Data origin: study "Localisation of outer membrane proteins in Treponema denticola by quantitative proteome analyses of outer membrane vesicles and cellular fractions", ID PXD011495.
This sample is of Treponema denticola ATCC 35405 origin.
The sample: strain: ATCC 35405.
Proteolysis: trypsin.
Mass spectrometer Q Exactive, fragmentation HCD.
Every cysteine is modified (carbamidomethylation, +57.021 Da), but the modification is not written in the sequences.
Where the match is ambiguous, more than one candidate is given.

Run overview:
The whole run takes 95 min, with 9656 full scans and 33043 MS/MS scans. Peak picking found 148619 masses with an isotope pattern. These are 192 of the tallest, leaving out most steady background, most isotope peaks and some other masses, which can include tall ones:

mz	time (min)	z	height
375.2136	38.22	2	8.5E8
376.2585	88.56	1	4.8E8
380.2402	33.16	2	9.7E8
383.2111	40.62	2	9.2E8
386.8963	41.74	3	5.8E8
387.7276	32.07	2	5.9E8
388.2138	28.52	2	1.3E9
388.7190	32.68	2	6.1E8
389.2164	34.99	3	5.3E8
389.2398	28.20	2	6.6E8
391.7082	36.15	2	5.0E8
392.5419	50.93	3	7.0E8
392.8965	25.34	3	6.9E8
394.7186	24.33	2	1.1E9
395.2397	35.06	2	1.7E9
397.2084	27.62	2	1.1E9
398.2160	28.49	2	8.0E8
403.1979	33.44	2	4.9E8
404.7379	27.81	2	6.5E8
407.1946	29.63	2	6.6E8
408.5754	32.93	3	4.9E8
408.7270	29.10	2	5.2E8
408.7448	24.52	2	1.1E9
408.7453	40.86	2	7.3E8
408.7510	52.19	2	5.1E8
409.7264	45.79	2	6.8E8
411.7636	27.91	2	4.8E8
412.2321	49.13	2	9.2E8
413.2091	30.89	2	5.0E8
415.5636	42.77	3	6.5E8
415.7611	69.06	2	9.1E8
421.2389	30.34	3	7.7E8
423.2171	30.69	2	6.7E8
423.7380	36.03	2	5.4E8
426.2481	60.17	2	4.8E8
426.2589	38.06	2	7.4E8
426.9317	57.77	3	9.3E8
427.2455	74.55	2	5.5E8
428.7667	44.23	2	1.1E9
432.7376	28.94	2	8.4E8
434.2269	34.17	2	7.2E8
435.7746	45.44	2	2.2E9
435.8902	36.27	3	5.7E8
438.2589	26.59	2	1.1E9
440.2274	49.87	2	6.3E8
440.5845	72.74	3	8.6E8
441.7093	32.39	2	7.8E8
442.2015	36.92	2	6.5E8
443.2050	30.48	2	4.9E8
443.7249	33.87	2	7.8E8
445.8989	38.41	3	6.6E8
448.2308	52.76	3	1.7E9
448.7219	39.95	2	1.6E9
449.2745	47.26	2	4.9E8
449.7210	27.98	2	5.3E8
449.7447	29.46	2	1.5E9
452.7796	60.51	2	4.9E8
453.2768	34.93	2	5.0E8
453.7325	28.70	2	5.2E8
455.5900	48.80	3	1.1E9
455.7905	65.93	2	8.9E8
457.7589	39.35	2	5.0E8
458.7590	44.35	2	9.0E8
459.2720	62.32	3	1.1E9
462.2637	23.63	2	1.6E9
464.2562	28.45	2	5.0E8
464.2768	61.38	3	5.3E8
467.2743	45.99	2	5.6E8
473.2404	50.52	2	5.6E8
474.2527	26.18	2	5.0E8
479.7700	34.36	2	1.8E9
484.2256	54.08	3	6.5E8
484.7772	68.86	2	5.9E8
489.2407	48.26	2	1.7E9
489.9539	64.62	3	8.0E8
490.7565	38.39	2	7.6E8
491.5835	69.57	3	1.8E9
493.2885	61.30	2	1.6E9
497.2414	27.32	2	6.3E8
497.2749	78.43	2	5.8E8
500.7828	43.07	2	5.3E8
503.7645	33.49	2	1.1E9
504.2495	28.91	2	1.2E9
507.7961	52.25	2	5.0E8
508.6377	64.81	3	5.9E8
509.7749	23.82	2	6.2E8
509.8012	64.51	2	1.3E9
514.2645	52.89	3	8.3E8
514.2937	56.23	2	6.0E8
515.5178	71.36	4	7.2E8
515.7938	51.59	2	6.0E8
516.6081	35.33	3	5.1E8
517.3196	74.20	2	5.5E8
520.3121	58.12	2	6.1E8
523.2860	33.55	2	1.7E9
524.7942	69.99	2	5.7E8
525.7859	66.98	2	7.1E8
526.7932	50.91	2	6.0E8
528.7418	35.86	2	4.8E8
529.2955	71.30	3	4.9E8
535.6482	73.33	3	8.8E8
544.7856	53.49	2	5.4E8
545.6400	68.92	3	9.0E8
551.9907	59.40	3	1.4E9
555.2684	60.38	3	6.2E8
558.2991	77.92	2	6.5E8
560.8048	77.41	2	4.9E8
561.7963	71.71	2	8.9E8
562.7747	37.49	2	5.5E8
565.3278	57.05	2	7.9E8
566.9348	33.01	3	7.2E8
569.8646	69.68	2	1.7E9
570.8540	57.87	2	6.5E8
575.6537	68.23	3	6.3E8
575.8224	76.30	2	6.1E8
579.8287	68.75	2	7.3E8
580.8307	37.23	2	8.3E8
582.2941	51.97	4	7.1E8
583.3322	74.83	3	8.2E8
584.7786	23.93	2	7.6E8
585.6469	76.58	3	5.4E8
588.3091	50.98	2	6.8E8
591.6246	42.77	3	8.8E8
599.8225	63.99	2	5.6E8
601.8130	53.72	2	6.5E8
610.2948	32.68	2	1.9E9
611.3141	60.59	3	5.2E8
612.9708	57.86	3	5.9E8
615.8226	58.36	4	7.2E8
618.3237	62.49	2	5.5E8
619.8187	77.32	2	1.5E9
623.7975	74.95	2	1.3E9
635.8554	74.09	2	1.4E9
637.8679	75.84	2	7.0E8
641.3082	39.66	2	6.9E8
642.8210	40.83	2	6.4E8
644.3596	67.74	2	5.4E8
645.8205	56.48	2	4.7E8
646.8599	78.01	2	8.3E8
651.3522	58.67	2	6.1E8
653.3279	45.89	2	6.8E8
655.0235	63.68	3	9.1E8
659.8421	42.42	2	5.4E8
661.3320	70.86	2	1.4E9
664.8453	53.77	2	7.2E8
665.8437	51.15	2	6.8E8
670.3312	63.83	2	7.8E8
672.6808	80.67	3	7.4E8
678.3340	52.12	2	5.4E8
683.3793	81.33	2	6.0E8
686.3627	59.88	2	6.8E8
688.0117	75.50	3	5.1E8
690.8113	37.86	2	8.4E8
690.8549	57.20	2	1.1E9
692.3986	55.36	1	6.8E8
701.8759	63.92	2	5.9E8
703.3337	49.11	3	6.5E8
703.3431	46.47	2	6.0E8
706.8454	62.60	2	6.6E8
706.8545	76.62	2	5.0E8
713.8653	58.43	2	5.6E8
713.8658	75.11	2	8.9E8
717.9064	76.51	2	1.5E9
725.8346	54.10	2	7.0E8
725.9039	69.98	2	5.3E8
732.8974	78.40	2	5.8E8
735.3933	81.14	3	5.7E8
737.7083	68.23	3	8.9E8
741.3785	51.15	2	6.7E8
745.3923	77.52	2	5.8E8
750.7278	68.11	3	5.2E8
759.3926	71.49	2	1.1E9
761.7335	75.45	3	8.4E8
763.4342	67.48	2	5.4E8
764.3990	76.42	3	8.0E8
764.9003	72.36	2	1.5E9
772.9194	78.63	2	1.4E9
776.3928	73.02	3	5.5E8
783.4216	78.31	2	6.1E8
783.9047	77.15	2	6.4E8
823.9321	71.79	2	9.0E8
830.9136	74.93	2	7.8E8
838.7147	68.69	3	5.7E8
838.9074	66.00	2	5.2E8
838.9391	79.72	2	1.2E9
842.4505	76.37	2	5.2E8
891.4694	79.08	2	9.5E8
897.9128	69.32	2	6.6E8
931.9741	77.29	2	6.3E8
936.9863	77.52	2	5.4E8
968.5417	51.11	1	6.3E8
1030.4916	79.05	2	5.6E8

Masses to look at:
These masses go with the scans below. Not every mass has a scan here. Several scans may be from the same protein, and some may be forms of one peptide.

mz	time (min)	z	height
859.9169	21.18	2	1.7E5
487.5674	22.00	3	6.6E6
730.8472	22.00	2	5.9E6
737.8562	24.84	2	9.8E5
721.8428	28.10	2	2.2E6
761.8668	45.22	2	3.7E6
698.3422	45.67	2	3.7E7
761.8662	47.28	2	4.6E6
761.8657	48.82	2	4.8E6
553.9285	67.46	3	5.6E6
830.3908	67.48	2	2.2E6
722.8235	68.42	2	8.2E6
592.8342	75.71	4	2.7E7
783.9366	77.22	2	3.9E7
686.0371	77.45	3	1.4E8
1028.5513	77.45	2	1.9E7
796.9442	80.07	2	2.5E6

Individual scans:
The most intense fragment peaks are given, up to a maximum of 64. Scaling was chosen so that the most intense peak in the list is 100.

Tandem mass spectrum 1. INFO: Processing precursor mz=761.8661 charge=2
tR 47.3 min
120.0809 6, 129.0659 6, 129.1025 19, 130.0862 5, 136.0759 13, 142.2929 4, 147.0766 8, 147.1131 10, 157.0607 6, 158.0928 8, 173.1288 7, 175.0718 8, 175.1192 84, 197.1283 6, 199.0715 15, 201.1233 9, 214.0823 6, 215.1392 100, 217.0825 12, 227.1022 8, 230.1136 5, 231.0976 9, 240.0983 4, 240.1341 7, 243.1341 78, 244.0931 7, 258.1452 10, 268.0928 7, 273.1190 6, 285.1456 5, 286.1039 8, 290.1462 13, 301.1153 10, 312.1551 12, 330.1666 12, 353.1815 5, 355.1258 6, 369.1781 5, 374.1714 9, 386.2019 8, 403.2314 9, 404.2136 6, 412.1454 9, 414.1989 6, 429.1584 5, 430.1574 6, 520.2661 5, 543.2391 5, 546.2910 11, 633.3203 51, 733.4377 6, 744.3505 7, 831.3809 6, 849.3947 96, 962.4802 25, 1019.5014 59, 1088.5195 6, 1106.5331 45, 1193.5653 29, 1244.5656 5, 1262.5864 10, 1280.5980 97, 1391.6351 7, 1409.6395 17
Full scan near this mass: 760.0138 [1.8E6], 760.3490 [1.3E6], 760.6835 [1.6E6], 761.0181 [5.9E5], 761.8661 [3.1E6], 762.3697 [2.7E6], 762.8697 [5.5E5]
Assignments:
y1 +R: 175.1192
y2 +D: 290.1462
y3 +I: 403.2314
y4 +E[Methyl]: 546.2910
y5 +S: 633.3203
y7 +SE: 849.3947
y8 +L: 962.4802
y9 +G: 1019.5014
y10 +S: 1106.5331
y11 +S: 1193.5653
y12 +S: 1280.5980
y13 +E: 1409.6395
b2 +IE: 243.1341
b3 +S: 330.1666
y1-NH3: 158.0928
y2-NH3: 273.1190
y3-NH3: 386.2019
y6-H2O: 744.3505
y7-H2O: 831.3809
y10-H2O: 1088.5195
y12-H2O: 1262.5864
y13-H2O: 1391.6351
b3-H2O: 312.1551
b6-H2O: 543.2391
a2: 215.1392
internal SS-CO: 147.0766
internal SS-H2O: 157.0607
internal LS-CO: 173.1288
internal SS: 175.0718
internal ES-H2O: 199.0715
internal LS: 201.1233
internal ES: 217.0825
internal SE[Methyl]: 231.0976
internal SGL-H2O: 240.1341
internal SGL: 258.1452
Possible sequences:
* IESSSGLSESE[Methyl]IDR: good
Source protein: Chaperone protein DnaK (dnaK, Q73Q16)

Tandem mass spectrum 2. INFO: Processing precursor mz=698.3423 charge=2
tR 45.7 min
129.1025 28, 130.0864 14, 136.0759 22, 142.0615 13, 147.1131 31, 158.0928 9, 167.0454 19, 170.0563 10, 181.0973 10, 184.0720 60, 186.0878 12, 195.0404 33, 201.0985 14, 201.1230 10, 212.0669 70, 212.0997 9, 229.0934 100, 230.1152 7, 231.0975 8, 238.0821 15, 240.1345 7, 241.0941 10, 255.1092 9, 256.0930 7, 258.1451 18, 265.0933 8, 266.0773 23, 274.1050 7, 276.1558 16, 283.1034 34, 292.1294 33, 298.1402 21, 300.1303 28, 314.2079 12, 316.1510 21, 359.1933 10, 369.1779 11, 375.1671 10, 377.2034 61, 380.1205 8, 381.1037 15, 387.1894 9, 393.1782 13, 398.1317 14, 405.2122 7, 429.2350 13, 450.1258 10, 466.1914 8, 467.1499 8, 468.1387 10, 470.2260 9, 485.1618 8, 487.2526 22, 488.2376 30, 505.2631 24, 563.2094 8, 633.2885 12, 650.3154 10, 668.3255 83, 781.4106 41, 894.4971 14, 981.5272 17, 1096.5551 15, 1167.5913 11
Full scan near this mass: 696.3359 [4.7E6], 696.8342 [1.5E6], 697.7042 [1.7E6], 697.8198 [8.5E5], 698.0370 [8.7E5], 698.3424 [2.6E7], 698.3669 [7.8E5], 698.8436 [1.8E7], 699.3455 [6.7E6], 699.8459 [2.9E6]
Assignments:
y1 +K: 147.1131
y2 +E: 276.1558
y3 +T: 377.2034
y4 +Q: 505.2631
y5 +Y: 668.3255
y6 +I: 781.4106
y7 +L: 894.4971
y8 +S: 981.5272
y9 +D: 1096.5551
y10 +A: 1167.5913
b2 +NN: 229.0934
b3 +A: 300.1303
y1-H2O: 129.1025
y1-NH3: 130.0864
y2-H2O: 258.1451
y3-H2O: 359.1933
y4-H2O: 487.2526
y4-NH3: 488.2376
y5-H2O: 650.3154
b2-NH3: 212.0669
b3-NH3: 283.1034
b4-NH3: 398.1317
b5-NH3: 485.1618
a2: 201.0985
internal NA-CO: 158.0928
internal NA: 186.0878
internal SL: 201.1230
internal QT: 230.1152
internal TE: 231.0975
internal ADS-H2O: 256.0930
internal ADS: 274.1050
internal YQ: 292.1294
internal DSL-H2O: 298.1402
internal SLI: 314.2079
internal DSL: 316.1510
internal YQT-H2O: 375.1671
internal ADSL: 387.1894
internal YQT: 393.1782
internal IYQ: 405.2122
internal DSLI: 429.2350
imm Y: 136.0759
Possible sequences:
* NNADSLIYQTEK: firm
Source protein: Chaperone protein DnaK (dnaK, Q73Q16)

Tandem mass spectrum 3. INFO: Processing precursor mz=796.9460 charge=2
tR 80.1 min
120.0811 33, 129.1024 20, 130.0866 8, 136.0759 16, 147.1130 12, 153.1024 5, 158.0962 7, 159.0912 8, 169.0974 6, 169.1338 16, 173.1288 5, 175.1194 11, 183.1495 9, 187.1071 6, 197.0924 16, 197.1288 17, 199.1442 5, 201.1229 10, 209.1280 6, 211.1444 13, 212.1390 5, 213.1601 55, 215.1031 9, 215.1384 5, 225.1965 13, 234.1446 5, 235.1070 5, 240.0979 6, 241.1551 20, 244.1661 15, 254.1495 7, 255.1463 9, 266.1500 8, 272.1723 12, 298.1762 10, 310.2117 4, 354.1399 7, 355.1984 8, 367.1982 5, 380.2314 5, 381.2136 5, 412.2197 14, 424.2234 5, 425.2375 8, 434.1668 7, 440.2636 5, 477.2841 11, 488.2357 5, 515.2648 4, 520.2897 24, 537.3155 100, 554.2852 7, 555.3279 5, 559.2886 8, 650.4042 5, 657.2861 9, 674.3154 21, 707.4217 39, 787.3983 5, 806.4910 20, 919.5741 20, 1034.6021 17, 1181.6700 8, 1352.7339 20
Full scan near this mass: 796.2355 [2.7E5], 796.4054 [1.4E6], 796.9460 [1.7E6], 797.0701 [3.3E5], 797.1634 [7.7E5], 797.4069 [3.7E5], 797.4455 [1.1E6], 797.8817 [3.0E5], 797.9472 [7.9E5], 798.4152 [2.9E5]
Assignments:
y1 +R: 175.1194
y2 +P: 272.1723
y4 +PA: 440.2636
y5 +P: 537.3155
y6 +I: 650.4042
y7 +G: 707.4217
y8 +V: 806.4910
y9 +L: 919.5741
y10 +D: 1034.6021
y11 +F: 1181.6700
y13 +GN: 1352.7339
b2 +[Delta:H(2)C(2)]-TL: 241.1551
b3 +G: 298.1762
b4 +N: 412.2197
b5 +F: 559.2886
b6 +D: 674.3154
b7 +L: 787.3983
y2-NH3: 255.1463
y5-NH3: 520.2897
b6-NH3: 657.2861
a2: 213.1601
internal PA: 169.0974
internal IP-CO: 183.1495
internal IP: 211.1444
internal PPA: 266.1500
internal GNFD: 434.1668
imm F: 120.0811
Possible sequences:
* [Delta:H(2)C(2)]-TLGNFDLVGIPPAPR: good
Source protein: Chaperone protein DnaK (dnaK, Q73Q16)

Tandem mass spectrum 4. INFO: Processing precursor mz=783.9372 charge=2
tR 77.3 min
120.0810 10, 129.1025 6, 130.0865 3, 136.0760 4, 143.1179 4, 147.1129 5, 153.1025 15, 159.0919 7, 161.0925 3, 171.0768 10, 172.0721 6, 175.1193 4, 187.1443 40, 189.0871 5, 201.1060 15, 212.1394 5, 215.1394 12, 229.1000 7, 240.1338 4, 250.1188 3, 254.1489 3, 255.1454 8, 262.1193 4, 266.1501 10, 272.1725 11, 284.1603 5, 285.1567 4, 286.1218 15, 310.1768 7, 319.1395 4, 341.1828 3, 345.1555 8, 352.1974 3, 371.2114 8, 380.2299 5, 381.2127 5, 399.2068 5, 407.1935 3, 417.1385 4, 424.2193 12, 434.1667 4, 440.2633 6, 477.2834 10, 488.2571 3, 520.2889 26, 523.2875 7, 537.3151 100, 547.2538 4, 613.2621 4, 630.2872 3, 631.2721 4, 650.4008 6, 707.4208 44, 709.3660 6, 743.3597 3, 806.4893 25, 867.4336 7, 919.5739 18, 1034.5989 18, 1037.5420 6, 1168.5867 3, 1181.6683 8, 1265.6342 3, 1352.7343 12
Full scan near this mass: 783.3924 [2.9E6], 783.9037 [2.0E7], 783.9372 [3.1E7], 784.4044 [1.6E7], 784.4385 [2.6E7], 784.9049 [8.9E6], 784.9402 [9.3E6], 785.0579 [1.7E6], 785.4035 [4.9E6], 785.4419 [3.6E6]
Relative to scan 3, this peptide measures about 26.02 Da lighter. The peaks in common include scan 3's y5, y6, y7, y8, y9, y10, y11 and y13. Moved by the same mass: scan 3's b2 to 215.1394.
Assignments:
y1 +R: 175.1193
y2 +P: 272.1725
y4 +PA: 440.2633
y5 +P: 537.3151
y6 +I: 650.4008
y7 +G: 707.4208
y8 +V: 806.4893
y9 +L: 919.5739
y10 +D: 1034.5989
y11 +F: 1181.6683
y13 +GN: 1352.7343
b2 +TL: 215.1394
y2-NH3: 255.1454
y5-NH3: 520.2889
b3-H2O: 254.1489
b6-H2O: 630.2872
b6-NH3: 631.2721
a2: 187.1443
internal GN: 172.0721
internal NF: 262.1193
internal PPA: 266.1501
internal LGN: 285.1567
internal GNF: 319.1395
internal GNFD: 434.1667
imm F: 120.0810
Possible sequences:
* TLGNFDLVGIPPAPR: firm
Source protein: Chaperone protein DnaK (dnaK, Q73Q16)

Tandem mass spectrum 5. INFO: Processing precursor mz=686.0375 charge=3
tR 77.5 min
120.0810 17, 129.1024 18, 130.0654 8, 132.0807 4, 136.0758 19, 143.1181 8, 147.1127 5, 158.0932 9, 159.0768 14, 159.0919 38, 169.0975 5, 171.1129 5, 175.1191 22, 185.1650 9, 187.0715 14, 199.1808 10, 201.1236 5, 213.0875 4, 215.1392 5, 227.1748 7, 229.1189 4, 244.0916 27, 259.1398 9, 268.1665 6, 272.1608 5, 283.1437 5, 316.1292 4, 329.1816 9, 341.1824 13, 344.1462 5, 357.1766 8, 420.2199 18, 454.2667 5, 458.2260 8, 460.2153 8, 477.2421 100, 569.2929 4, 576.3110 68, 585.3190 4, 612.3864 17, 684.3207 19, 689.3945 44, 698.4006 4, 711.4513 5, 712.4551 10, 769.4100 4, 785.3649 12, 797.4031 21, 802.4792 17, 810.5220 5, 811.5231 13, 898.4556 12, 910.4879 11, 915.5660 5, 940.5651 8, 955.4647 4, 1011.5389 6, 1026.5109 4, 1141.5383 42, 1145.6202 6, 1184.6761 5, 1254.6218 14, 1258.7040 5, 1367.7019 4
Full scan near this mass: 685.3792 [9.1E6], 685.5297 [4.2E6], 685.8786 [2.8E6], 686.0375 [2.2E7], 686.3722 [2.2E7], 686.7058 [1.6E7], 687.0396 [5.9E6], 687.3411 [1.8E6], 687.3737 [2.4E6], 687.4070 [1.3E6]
Assignments:
y1 +R: 175.1191
y4 +GST: 420.2199
y5 +G: 477.2421
y6 +V: 576.3110
y7 +L: 689.3945
y8 +L: 802.4792
y9 +I: 915.5660
y11 +DD: 1145.6202
y12 +I: 1258.7040
b2 +DA: 187.0715
b3 +G: 244.0916
b4 +I: 357.1766
b5 +T: 458.2260
b10: 1026.5109
b11 +D: 1141.5383
b12 +I: 1254.6218
b13 +L: 1367.7019
y1-NH3: 158.0932
y2-NH3: 259.1398
y5-NH3: 460.2153
a2: 159.0768
a4: 329.1816
internal GI-CO: 143.1181
internal GI: 171.1129
internal IL-CO: 199.1808
internal ID-CO: 201.1236
internal PD: 213.0875
internal IT: 215.1392
internal IL: 227.1748
internal ID: 229.1189
internal GIT: 272.1608
internal PDK: 341.1824
internal IDD: 344.1462
internal PDKI: 454.2667
internal PDKID: 569.2929
internal PDKIDD: 684.3207
Possible sequences:
* DAGITPDKIDDILLVGGSTR: firm
Source protein: Chaperone protein DnaK (dnaK, Q73Q16)

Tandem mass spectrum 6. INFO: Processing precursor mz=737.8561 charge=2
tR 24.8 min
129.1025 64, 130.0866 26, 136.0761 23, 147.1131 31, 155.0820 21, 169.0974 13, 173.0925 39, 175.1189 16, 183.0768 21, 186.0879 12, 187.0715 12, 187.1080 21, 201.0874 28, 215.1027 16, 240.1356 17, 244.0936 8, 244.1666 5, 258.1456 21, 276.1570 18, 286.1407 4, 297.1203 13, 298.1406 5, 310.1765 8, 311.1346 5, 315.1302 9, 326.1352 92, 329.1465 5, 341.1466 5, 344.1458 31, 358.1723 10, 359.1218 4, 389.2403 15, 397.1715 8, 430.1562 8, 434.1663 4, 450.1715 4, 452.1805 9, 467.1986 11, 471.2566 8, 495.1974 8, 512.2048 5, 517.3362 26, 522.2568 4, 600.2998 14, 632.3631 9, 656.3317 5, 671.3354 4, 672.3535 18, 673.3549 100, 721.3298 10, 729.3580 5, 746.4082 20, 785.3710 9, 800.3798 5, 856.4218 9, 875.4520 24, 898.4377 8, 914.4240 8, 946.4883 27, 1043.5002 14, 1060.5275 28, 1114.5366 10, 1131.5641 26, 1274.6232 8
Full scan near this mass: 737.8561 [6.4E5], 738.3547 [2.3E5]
Assignments:
y1 +K: 147.1131
y2 +E: 276.1570
y3 +L: 389.2403
y4 +K: 517.3362
y5 +D: 632.3631
y6 +N: 746.4082
y7 +E: 875.4520
y8 +A: 946.4883
y9 +N: 1060.5275
y10 +A: 1131.5641
y11 +E[Methyl]: 1274.6232
b2 +EA: 201.0874
b3 +E[Methyl]: 344.1458
y1-H2O: 129.1025
y1-NH3: 130.0866
y2-H2O: 258.1456
y9-NH3: 1043.5002
y9-NH3++: 522.2568
y10-NH3: 1114.5366
b2-H2O: 183.0768
b3-H2O: 326.1352
b4-H2O: 397.1715
b5-NH3: 512.2048
a2: 173.0925
internal AN: 186.0879
internal AE[Methyl]-CO: 187.1080
internal AE[Methyl]: 215.1027
internal EN: 244.0936
internal AE[Methyl]A: 286.1407
internal NAE-H2O: 297.1203
internal E[Methyl]AN-H2O: 311.1346
internal NAE: 315.1302
internal E[Methyl]AN: 329.1465
internal NDK: 358.1723
internal END: 359.1218
internal AEND: 430.1562
internal NDKL: 471.2566
Possible sequences:
* EAE[Methyl]ANAENDKLEK: good
Source protein: Chaperone protein DnaK (dnaK, Q73Q16)

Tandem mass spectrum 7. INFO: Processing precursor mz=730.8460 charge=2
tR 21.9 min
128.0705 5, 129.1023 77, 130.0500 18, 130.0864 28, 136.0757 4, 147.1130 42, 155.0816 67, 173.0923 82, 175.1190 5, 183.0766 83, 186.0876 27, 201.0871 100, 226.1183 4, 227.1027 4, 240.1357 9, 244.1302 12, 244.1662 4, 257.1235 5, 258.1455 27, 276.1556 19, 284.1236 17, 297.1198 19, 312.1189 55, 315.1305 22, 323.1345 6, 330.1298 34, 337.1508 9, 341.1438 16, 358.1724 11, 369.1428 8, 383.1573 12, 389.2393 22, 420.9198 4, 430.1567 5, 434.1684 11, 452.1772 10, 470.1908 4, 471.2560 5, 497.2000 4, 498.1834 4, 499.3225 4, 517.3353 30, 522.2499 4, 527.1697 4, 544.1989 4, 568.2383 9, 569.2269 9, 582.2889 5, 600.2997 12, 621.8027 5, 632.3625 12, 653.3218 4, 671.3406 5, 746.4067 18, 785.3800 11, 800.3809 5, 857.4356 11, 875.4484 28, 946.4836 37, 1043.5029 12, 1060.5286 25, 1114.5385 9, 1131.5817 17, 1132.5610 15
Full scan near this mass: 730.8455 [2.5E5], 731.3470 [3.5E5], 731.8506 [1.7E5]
Against scan 6, this peptide measures about 14.02 Da lighter. The peaks in common include scan 6's y2, y3, y4, y5, y6, y7, y8 and y9. Shifted by that mass: that scan's b3 to 330.1298.
Assignments:
y1 +K: 147.1130
y2 +E: 276.1556
y3 +L: 389.2393
y4 +K: 517.3353
y5 +D: 632.3625
y6 +N: 746.4067
y7 +E: 875.4484
y8 +A: 946.4836
y9 +N: 1060.5286
b2 +EA: 201.0871
b3 +E: 330.1298
y1-H2O: 129.1023
y1-NH3: 130.0864
y2-H2O: 258.1455
y4-H2O: 499.3225
y7-H2O: 857.4356
y9-NH3: 1043.5029
y9-NH3++: 522.2499
y10-NH3: 1114.5385
y11-H2O++: 621.8027
b2-H2O: 183.0766
b3-H2O: 312.1189
b4-H2O: 383.1573
b5-H2O: 497.2000
b5-NH3: 498.1834
b6-H2O: 568.2383
b6-NH3: 569.2269
a2: 173.0923
internal AN: 186.0876
internal DK: 244.1302
internal ANA: 257.1235
internal EAN-H2O: 297.1198
internal EAN: 315.1305
internal NDK: 358.1724
internal AEND: 430.1567
internal NDKL: 471.2560
Possible sequences:
* EAEANAENDKLEK: firm
Source protein: Chaperone protein DnaK (dnaK, Q73Q16)

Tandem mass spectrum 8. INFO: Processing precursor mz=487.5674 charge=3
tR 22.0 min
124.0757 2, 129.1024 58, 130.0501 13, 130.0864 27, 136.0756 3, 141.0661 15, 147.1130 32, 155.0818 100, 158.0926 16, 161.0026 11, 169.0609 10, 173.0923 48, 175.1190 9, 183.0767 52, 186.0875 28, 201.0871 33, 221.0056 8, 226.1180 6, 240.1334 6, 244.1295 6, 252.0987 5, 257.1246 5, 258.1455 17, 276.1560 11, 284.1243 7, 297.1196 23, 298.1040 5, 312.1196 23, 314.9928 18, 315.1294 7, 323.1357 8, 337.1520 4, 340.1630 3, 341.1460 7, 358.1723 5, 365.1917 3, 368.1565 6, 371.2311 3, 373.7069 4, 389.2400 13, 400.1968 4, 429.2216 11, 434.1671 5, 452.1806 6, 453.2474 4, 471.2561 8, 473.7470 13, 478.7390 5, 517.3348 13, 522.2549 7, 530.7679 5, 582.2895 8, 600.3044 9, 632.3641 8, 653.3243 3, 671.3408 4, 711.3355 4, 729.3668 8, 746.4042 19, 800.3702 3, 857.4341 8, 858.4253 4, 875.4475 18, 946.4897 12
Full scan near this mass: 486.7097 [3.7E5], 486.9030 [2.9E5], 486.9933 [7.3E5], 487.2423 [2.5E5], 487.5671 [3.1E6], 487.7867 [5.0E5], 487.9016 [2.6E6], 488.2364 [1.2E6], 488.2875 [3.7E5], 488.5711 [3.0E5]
Same neutral mass as scan 7, in a different charge state and at about the same time. Shared peaks include that scan's y1, y2, y3, y4, y5, y6, y7 and y8.
Assignments:
y1 +K: 147.1130
y2 +E: 276.1560
y3 +L: 389.2400
y4 +K: 517.3348
y5 +D: 632.3641
y6 +N: 746.4042
y6++: 373.7069
y7 +E: 875.4475
y8 +A: 946.4897
y8++: 473.7470
y9++ +N: 530.7679
b2 +EA: 201.0871
y1-H2O: 129.1024
y1-NH3: 130.0864
y2-H2O: 258.1455
y3-H2O: 371.2311
y6-NH3++: 365.1917
y7-H2O: 857.4341
y7-NH3: 858.4253
y7-H2O++: 429.2216
y9-NH3++: 522.2549
b2-H2O: 183.0767
b3-H2O: 312.1196
a2: 173.0923
internal AN-CO: 158.0926
internal AN: 186.0875
internal DK: 244.1295
internal ANA: 257.1246
internal EAN-H2O: 297.1196
internal EAN: 315.1294
internal NDK: 358.1723
internal NDKL: 471.2561
Possible sequences:
* EAEANAENDKLEK: firm
Source protein: Chaperone protein DnaK (dnaK, Q73Q16)

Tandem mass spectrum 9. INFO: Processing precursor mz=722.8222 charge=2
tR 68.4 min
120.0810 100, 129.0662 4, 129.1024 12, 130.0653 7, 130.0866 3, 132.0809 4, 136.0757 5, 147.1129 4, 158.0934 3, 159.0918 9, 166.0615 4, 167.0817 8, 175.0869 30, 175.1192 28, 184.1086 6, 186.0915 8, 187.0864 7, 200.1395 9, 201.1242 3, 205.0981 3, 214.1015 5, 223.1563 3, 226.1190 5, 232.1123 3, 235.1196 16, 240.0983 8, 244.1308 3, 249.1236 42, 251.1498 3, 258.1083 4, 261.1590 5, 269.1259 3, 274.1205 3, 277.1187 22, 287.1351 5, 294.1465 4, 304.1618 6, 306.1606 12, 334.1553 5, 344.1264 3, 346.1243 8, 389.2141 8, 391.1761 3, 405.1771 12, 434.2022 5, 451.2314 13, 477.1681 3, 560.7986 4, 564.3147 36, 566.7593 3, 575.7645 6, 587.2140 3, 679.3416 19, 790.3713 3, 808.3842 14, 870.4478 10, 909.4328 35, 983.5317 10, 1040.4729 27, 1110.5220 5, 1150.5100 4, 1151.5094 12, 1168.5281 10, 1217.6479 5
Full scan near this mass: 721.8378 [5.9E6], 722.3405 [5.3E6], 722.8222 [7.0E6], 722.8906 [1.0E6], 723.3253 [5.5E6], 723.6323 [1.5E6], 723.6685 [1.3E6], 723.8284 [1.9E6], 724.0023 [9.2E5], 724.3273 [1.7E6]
Assignments:
y1 +R: 175.1192
y2 +E: 304.1618
y3 +F: 451.2314
y4 +L: 564.3147
y5 +D: 679.3416
y6 +E: 808.3842
y7 +T: 909.4328
y8 +M: 1040.4729
y9 +Q: 1168.5281
b2 +FE: 277.1187
b3 +Q: 405.1771
y1-NH3: 158.0934
y2-NH3: 287.1351
y3-NH3: 434.2022
y6-H2O: 790.3713
y9-NH3: 1151.5094
y9-H2O++: 575.7645
a2: 249.1236
internal EQ-H2O: 240.0983
internal EQ: 258.1083
internal LF: 261.1590
internal TED: 346.1243
internal MTED: 477.1681
imm F: 120.0810
Possible sequences:
* FEQMTEDLFER: firm
Source protein: Chaperone protein DnaK (dnaK, Q73Q16)

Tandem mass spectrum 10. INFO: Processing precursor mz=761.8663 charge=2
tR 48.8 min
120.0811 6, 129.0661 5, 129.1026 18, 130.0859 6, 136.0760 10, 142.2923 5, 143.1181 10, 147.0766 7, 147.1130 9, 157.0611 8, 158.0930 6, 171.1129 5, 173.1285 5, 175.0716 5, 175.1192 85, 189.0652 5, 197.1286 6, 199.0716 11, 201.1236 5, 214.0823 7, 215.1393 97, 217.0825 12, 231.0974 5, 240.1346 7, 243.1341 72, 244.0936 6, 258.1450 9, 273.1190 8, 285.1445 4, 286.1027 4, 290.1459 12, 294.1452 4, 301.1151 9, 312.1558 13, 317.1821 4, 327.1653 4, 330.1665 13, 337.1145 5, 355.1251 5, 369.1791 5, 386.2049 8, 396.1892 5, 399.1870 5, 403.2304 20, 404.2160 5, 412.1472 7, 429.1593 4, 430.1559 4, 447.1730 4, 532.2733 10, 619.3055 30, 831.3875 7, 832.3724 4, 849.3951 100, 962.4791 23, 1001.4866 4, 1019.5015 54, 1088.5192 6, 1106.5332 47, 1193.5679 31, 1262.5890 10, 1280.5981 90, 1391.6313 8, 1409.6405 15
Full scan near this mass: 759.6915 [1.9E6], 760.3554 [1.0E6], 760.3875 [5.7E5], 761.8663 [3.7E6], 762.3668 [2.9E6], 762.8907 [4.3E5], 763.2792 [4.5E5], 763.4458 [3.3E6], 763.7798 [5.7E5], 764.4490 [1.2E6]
The same precursor as scan 1, but 2 min later. A modification may sit on another residue here, which would move the fragments between the two sites. The peaks in common include scan 1's y3, y7, y8, y9, y10, y11, y12 and y13.
Assignments:
y1 +R: 175.1192
y2 +D: 290.1459
y3 +I: 403.2304
y4 +E: 532.2733
y5 +S: 619.3055
y7 +SE[Methyl]: 849.3951
y8 +L: 962.4791
y9 +G: 1019.5015
y10 +S: 1106.5332
y11 +S: 1193.5679
y12 +S: 1280.5981
y13 +E: 1409.6405
b2 +IE: 243.1341
b3 +S: 330.1665
y1-NH3: 158.0930
y2-NH3: 273.1190
y3-NH3: 386.2049
y7-H2O: 831.3875
y7-NH3: 832.3724
y9-H2O: 1001.4866
y10-H2O: 1088.5192
y12-H2O: 1262.5890
y13-H2O: 1391.6313
b3-H2O: 312.1558
b4-H2O: 399.1870
a2: 215.1393
internal GL-CO: 143.1181
internal SS-CO: 147.0766
internal SS-H2O: 157.0611
internal GL: 171.1129
internal LS-CO: 173.1285
internal SS: 175.0716
internal ES-H2O: 199.0716
internal LS: 201.1236
internal ES: 217.0825
internal SE[Methyl]: 231.0974
internal SGL-H2O: 240.1346
internal SGL: 258.1450
internal SE[Methyl]SE: 447.1730
Possible sequences:
* IESSSGLSE[Methyl]SEIDR: good
Source protein: Chaperone protein DnaK (dnaK, Q73Q16)

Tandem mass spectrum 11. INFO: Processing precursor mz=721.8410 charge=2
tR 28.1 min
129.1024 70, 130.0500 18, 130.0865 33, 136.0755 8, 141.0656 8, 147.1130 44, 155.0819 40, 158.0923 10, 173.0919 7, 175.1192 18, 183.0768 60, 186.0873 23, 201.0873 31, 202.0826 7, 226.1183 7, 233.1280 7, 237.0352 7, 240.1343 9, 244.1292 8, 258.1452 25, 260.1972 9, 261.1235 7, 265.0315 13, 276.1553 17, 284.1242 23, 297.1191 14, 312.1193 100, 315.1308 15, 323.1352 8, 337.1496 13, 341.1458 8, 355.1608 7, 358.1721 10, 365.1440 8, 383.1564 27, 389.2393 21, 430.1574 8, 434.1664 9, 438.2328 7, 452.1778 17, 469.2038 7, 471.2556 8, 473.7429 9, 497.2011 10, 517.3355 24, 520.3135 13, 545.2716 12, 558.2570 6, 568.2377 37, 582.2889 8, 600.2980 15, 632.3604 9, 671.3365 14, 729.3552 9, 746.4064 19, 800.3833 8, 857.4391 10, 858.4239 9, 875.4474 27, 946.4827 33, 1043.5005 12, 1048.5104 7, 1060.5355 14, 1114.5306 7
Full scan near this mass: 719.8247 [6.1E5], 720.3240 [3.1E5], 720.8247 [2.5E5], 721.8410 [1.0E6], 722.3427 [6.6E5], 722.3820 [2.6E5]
Compared with scan 7, the neutral mass is about 18.01 Da lighter. Shared peaks include that scan's y2, y3, y4, y5, y6, y7, y8 and y9. Moved by the same mass: that scan's b3 to 312.1193.
Assignments:
y1 +K: 147.1130
y2 +E: 276.1553
y3 +L: 389.2393
y4 +K: 517.3355
y5 +D: 632.3604
y6 +N: 746.4064
y7 +E: 875.4474
y7++: 438.2328
y8 +A: 946.4827
y8++: 473.7429
y9 +N: 1060.5355
b2 +EA: 201.0873
b3 +E[Dehydrated]: 312.1193
b4 +A: 383.1564
b5 +N: 497.2011
b6 +A: 568.2377
y1-H2O: 129.1024
y1-NH3: 130.0865
y2-H2O: 258.1452
y7-H2O: 857.4391
y7-NH3: 858.4239
y9-NH3: 1043.5005
y10-NH3: 1114.5306
b2-H2O: 183.0768
b4-H2O: 365.1440
a2: 173.0919
a3: 284.1242
a4: 355.1608
a5: 469.2038
internal AN-CO: 158.0923
internal AN: 186.0873
internal DK: 244.1292
internal E[Dehydrated]AN: 297.1191
internal NAE: 315.1308
internal NDK: 358.1721
internal AEND: 430.1574
internal NDKL: 471.2556
Possible sequences:
* EAE[Dehydrated]ANAENDKLEK: good
Source protein: Chaperone protein DnaK (dnaK, Q73Q16)

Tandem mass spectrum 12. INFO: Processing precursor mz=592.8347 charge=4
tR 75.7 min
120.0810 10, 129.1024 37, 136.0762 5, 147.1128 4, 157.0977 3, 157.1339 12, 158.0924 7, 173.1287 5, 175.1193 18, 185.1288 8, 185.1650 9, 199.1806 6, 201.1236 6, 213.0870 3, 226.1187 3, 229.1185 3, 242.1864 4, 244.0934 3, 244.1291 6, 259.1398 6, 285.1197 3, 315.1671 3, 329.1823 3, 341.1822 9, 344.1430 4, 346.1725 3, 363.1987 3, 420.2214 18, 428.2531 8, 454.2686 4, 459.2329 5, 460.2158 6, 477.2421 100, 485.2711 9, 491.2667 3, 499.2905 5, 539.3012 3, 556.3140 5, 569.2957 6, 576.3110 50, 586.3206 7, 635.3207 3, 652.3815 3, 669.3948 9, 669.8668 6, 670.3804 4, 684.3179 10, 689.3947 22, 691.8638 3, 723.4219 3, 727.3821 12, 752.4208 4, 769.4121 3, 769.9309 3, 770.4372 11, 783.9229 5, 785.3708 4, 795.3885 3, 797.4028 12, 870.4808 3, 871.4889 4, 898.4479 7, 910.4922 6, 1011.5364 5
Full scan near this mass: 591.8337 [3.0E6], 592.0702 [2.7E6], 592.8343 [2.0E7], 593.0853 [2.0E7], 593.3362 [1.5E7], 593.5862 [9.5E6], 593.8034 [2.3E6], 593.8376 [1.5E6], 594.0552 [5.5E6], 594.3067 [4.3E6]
Relative to scan 5, this peptide measures about 312.22 Da heavier. Shared peaks include that scan's y1, y4, y5, y6 and y7. Shifted by that mass: that scan's b2 to 499.2905 (b5 here), b3 to 556.3140 (b6 here), b4 to 669.3948 (b7 here), b5 to 770.4372 (b8 here).
Assignments:
y1 +R: 175.1193
y3 +ST: 363.1987
y4 +G: 420.2214
y5 +G: 477.2421
y6 +V: 576.3110
y7 +L: 689.3947
b2 +AL: 185.1288
b4 +KD: 428.2531
b5 +A: 499.2905
b6 +G: 556.3140
b7 +I: 669.3948
b8 +T: 770.4372
b13++: 669.8668
b14++ +D: 727.3821
b15++ +I: 783.9229
y1-NH3: 158.0924
y2-NH3: 259.1398
y3-NH3: 346.1725
y5-H2O: 459.2329
y5-NH3: 460.2158
a2: 157.1339
internal VG-CO: 129.1024
internal VG: 157.0977
internal ID-CO: 201.1236
internal PD: 213.0870
internal ID: 229.1185
internal LK: 242.1864
internal DAG: 244.0934
internal KD: 244.1291
internal KDA: 315.1671
internal PDK: 341.1822
internal IDD: 344.1430
internal PDKI: 454.2686
internal PDKID: 569.2957
internal PDKIDD: 684.3179
Possible sequences:
* ALKDAGITPDKIDDILLVGGSTR: firm
Source protein: Chaperone protein DnaK (dnaK, Q73Q16)

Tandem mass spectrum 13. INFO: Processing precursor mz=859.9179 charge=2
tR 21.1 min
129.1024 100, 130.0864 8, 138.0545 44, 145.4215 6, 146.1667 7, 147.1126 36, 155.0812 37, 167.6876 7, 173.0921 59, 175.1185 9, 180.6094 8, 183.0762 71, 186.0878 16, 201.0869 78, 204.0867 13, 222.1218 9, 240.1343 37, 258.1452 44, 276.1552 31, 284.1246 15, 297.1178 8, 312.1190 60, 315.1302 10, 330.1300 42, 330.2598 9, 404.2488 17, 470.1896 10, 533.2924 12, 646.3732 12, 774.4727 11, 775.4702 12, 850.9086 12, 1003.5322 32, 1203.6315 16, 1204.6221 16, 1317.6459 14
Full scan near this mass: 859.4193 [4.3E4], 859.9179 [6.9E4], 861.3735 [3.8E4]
Assignments:
y1 +K: 147.1126
y2 +E: 276.1552
y3 +K: 404.2488
y4 +E: 533.2924
y5 +L: 646.3732
y6 +K: 774.4727
y8 +ND: 1003.5322
y10 +AE: 1203.6315
y11 +N: 1317.6459
b2 +EA: 201.0869
b3 +E: 330.1300
y1-H2O: 129.1024
y1-NH3: 130.0864
y2-H2O: 258.1452
b2-H2O: 183.0762
b3-H2O: 312.1190
a2: 173.0921
parent-NH3++: 850.9086
internal AN: 186.0878
internal EAN-H2O: 297.1178
internal EAN: 315.1302
y6 iso1: 775.4702
Possible sequences:
* EAEANAENDKLEKEK as its M+1 isotope: firm
Source protein: Chaperone protein DnaK (dnaK, Q73Q16)

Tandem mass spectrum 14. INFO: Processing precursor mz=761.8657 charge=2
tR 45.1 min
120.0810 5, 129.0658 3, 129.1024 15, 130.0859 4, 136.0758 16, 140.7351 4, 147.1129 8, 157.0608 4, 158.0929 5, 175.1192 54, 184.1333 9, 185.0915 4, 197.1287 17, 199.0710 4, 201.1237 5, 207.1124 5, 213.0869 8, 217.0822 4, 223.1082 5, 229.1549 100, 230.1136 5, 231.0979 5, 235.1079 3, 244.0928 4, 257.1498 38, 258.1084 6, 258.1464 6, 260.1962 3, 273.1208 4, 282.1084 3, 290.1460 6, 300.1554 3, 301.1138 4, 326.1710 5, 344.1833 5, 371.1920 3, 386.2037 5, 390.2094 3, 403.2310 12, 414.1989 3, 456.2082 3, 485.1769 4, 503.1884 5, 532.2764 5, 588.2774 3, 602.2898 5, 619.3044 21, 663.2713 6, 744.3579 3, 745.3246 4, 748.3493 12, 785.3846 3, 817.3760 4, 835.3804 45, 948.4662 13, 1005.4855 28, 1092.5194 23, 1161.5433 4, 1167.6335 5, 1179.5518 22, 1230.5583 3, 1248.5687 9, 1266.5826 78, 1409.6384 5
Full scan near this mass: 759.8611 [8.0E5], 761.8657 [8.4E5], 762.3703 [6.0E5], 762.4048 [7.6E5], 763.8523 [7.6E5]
The same precursor as scan 1, but 2 min earlier. A modification may sit on another residue here, which would move the fragments between the two sites. Shared peaks include that scan's y1, y2, y3 and y13.
Assignments:
y1 +R: 175.1192
y2 +D: 290.1460
y3 +I: 403.2310
y4 +E: 532.2764
y5 +S: 619.3044
y6 +E: 748.3493
y7 +S: 835.3804
y8 +L: 948.4662
y9 +G: 1005.4855
y10 +S: 1092.5194
y11 +S: 1179.5518
y12 +S: 1266.5826
y13 +E[Methyl]: 1409.6384
b2 +IE[Methyl]: 257.1498
b3 +S: 344.1833
y1-NH3: 158.0929
y2-NH3: 273.1208
y3-NH3: 386.2037
y7-H2O: 817.3760
y11-H2O: 1161.5433
y12-H2O: 1248.5687
b3-H2O: 326.1710
a2: 229.1549
internal SE-H2O: 199.0710
internal LS: 201.1237
internal E[Methyl]S-H2O: 213.0869
internal SE: 217.0822
internal E[Methyl]S: 231.0979
internal SGL: 258.1464
Possible sequences:
* IE[Methyl]SSSGLSESEIDR: good
Source protein: Chaperone protein DnaK (dnaK, Q73Q16)

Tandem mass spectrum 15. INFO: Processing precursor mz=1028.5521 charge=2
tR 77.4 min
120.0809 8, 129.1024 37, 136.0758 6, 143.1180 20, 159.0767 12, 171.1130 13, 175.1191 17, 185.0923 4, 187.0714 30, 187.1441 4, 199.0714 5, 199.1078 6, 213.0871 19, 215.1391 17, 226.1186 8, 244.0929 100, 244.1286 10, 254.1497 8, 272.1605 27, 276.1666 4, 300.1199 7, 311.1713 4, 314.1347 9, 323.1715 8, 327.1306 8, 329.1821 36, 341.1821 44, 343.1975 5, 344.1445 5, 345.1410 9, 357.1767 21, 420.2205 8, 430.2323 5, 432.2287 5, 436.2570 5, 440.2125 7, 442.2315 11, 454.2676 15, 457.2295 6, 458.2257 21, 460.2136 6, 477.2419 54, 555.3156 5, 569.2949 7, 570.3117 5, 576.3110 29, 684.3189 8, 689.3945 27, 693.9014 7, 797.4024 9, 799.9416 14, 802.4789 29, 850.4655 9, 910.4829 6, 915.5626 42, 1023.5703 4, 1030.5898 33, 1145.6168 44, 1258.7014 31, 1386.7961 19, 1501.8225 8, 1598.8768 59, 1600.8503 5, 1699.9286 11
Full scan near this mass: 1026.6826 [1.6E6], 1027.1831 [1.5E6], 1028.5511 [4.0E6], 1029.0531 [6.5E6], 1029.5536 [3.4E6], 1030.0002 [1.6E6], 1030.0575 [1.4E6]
The same neutral mass as scan 5, at another charge and at about the same time. The peaks in common include scan 5's y4, y5, y6, y7, y8, y9, y11 and y12.
Assignments:
y1 +R: 175.1191
y2 +T: 276.1666
y4 +GS: 420.2205
y5 +G: 477.2419
y6 +V: 576.3110
y7 +L: 689.3945
y8 +L: 802.4789
y9 +I: 915.5626
y10 +D: 1030.5898
y11 +D: 1145.6168
y12 +I: 1258.7014
y13 +K: 1386.7961
y13++: 693.9014
y14 +D: 1501.8225
y15 +P: 1598.8768
y15++: 799.9416
y16 +T: 1699.9286
y16++: 850.4655
b2 +DA: 187.0714
b3 +G: 244.0929
b4 +I: 357.1767
b5 +T: 458.2257
y5-NH3: 460.2136
b5-H2O: 440.2125
a2: 159.0767
a4: 329.1821
a5: 430.2323
internal GI-CO: 143.1180
internal GI: 171.1130
internal PD-CO: 185.0923
internal IT-CO: 187.1441
internal TP: 199.1078
internal PD: 213.0871
internal IT: 215.1391
internal DK: 244.1286
internal GIT-H2O: 254.1497
internal GIT: 272.1605
internal TPD: 314.1347
internal PDK: 341.1821
internal AGIT: 343.1975
internal IDD: 344.1445
internal TPDK: 442.2315
internal PDKI: 454.2676
internal IDDI: 457.2295
internal PDKID: 569.2949
internal PDKIDD: 684.3189
Possible sequences:
* DAGITPDKIDDILLVGGSTR: firm
Source protein: Chaperone protein DnaK (dnaK, Q73Q16)

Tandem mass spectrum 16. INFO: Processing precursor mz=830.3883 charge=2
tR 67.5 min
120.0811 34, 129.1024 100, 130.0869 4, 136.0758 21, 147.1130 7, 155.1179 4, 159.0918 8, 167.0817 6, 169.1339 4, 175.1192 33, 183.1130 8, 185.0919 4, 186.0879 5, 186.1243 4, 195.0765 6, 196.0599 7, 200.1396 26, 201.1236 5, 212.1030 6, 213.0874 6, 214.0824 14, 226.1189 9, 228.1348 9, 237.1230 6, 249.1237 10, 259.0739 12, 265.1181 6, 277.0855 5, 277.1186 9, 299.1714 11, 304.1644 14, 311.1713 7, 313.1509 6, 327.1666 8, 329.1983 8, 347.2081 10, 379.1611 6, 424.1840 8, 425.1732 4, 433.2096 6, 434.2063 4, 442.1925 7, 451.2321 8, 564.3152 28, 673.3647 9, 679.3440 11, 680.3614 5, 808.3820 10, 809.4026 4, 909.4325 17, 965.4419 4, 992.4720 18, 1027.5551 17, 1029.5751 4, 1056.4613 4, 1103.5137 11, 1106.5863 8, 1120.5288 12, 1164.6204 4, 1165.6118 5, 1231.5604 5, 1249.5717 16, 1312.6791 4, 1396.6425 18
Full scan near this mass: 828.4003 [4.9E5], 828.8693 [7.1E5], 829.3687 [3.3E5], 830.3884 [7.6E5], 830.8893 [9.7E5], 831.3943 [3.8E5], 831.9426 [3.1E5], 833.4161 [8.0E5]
Compared with scan 9, this peptide measures about 215.13 Da heavier. Shared peaks include scan 9's y1, y2, y3, y4, y5, y6 and y7.
Assignments:
y1 +R: 175.1192
y2 +E: 304.1644
y3 +F: 451.2321
y4 +L: 564.3152
y5 +D: 679.3440
y6 +E: 808.3820
y7 +T: 909.4325
y8 +M[Oxidation]: 1056.4613
b2 +AK: 200.1396
b3 +F: 347.2081
y3-NH3: 434.2063
y8-CH4SO: 992.4720
y9-CH4SO: 1120.5288
y10-CH4SO: 1249.5717
y11-CH4SO: 1396.6425
b2-NH3: 183.1130
b3-H2O: 329.1983
imm F: 120.0811
Possible sequences:
* AKFEQM[Oxidation]TEDLFER: firm
Source protein: Chaperone protein DnaK (dnaK, Q73Q16)

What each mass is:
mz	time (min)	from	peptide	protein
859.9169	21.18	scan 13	EAEANAENDKLEKEK as its M+1 isotope	dnaK
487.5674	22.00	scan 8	EAEANAENDKLEK	dnaK
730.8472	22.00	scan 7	EAEANAENDKLEK	dnaK
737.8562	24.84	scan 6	EAE[Methyl]ANAENDKLEK	dnaK
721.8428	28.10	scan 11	EAE[Dehydrated]ANAENDKLEK	dnaK
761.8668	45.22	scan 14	IE[Methyl]SSSGLSESEIDR	dnaK
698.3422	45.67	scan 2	NNADSLIYQTEK	dnaK
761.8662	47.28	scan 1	IESSSGLSESE[Methyl]IDR	dnaK
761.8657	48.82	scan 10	IESSSGLSE[Methyl]SEIDR	dnaK
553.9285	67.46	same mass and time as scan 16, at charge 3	AKFEQM[Oxidation]TEDLFER	dnaK
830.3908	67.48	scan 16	AKFEQM[Oxidation]TEDLFER	dnaK
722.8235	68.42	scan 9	FEQMTEDLFER	dnaK
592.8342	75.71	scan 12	ALKDAGITPDKIDDILLVGGSTR	dnaK
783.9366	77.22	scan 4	TLGNFDLVGIPPAPR	dnaK
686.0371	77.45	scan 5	DAGITPDKIDDILLVGGSTR	dnaK
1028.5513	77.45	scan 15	DAGITPDKIDDILLVGGSTR	dnaK
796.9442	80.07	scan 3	[Delta:H(2)C(2)]-TLGNFDLVGIPPAPR	dnaK

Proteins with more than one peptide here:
- Scans 1, 2, 3, 4, 5, 6, 7, 8, 9, 10, 11, 12, 13, 14, 15 and 16: 9 peptides of Chaperone protein DnaK (dnaK, Q73Q16). These scans cover residues 297-309, 317-339, 447-461, 495-508, 512-526 and 531-542 of its 646 residues.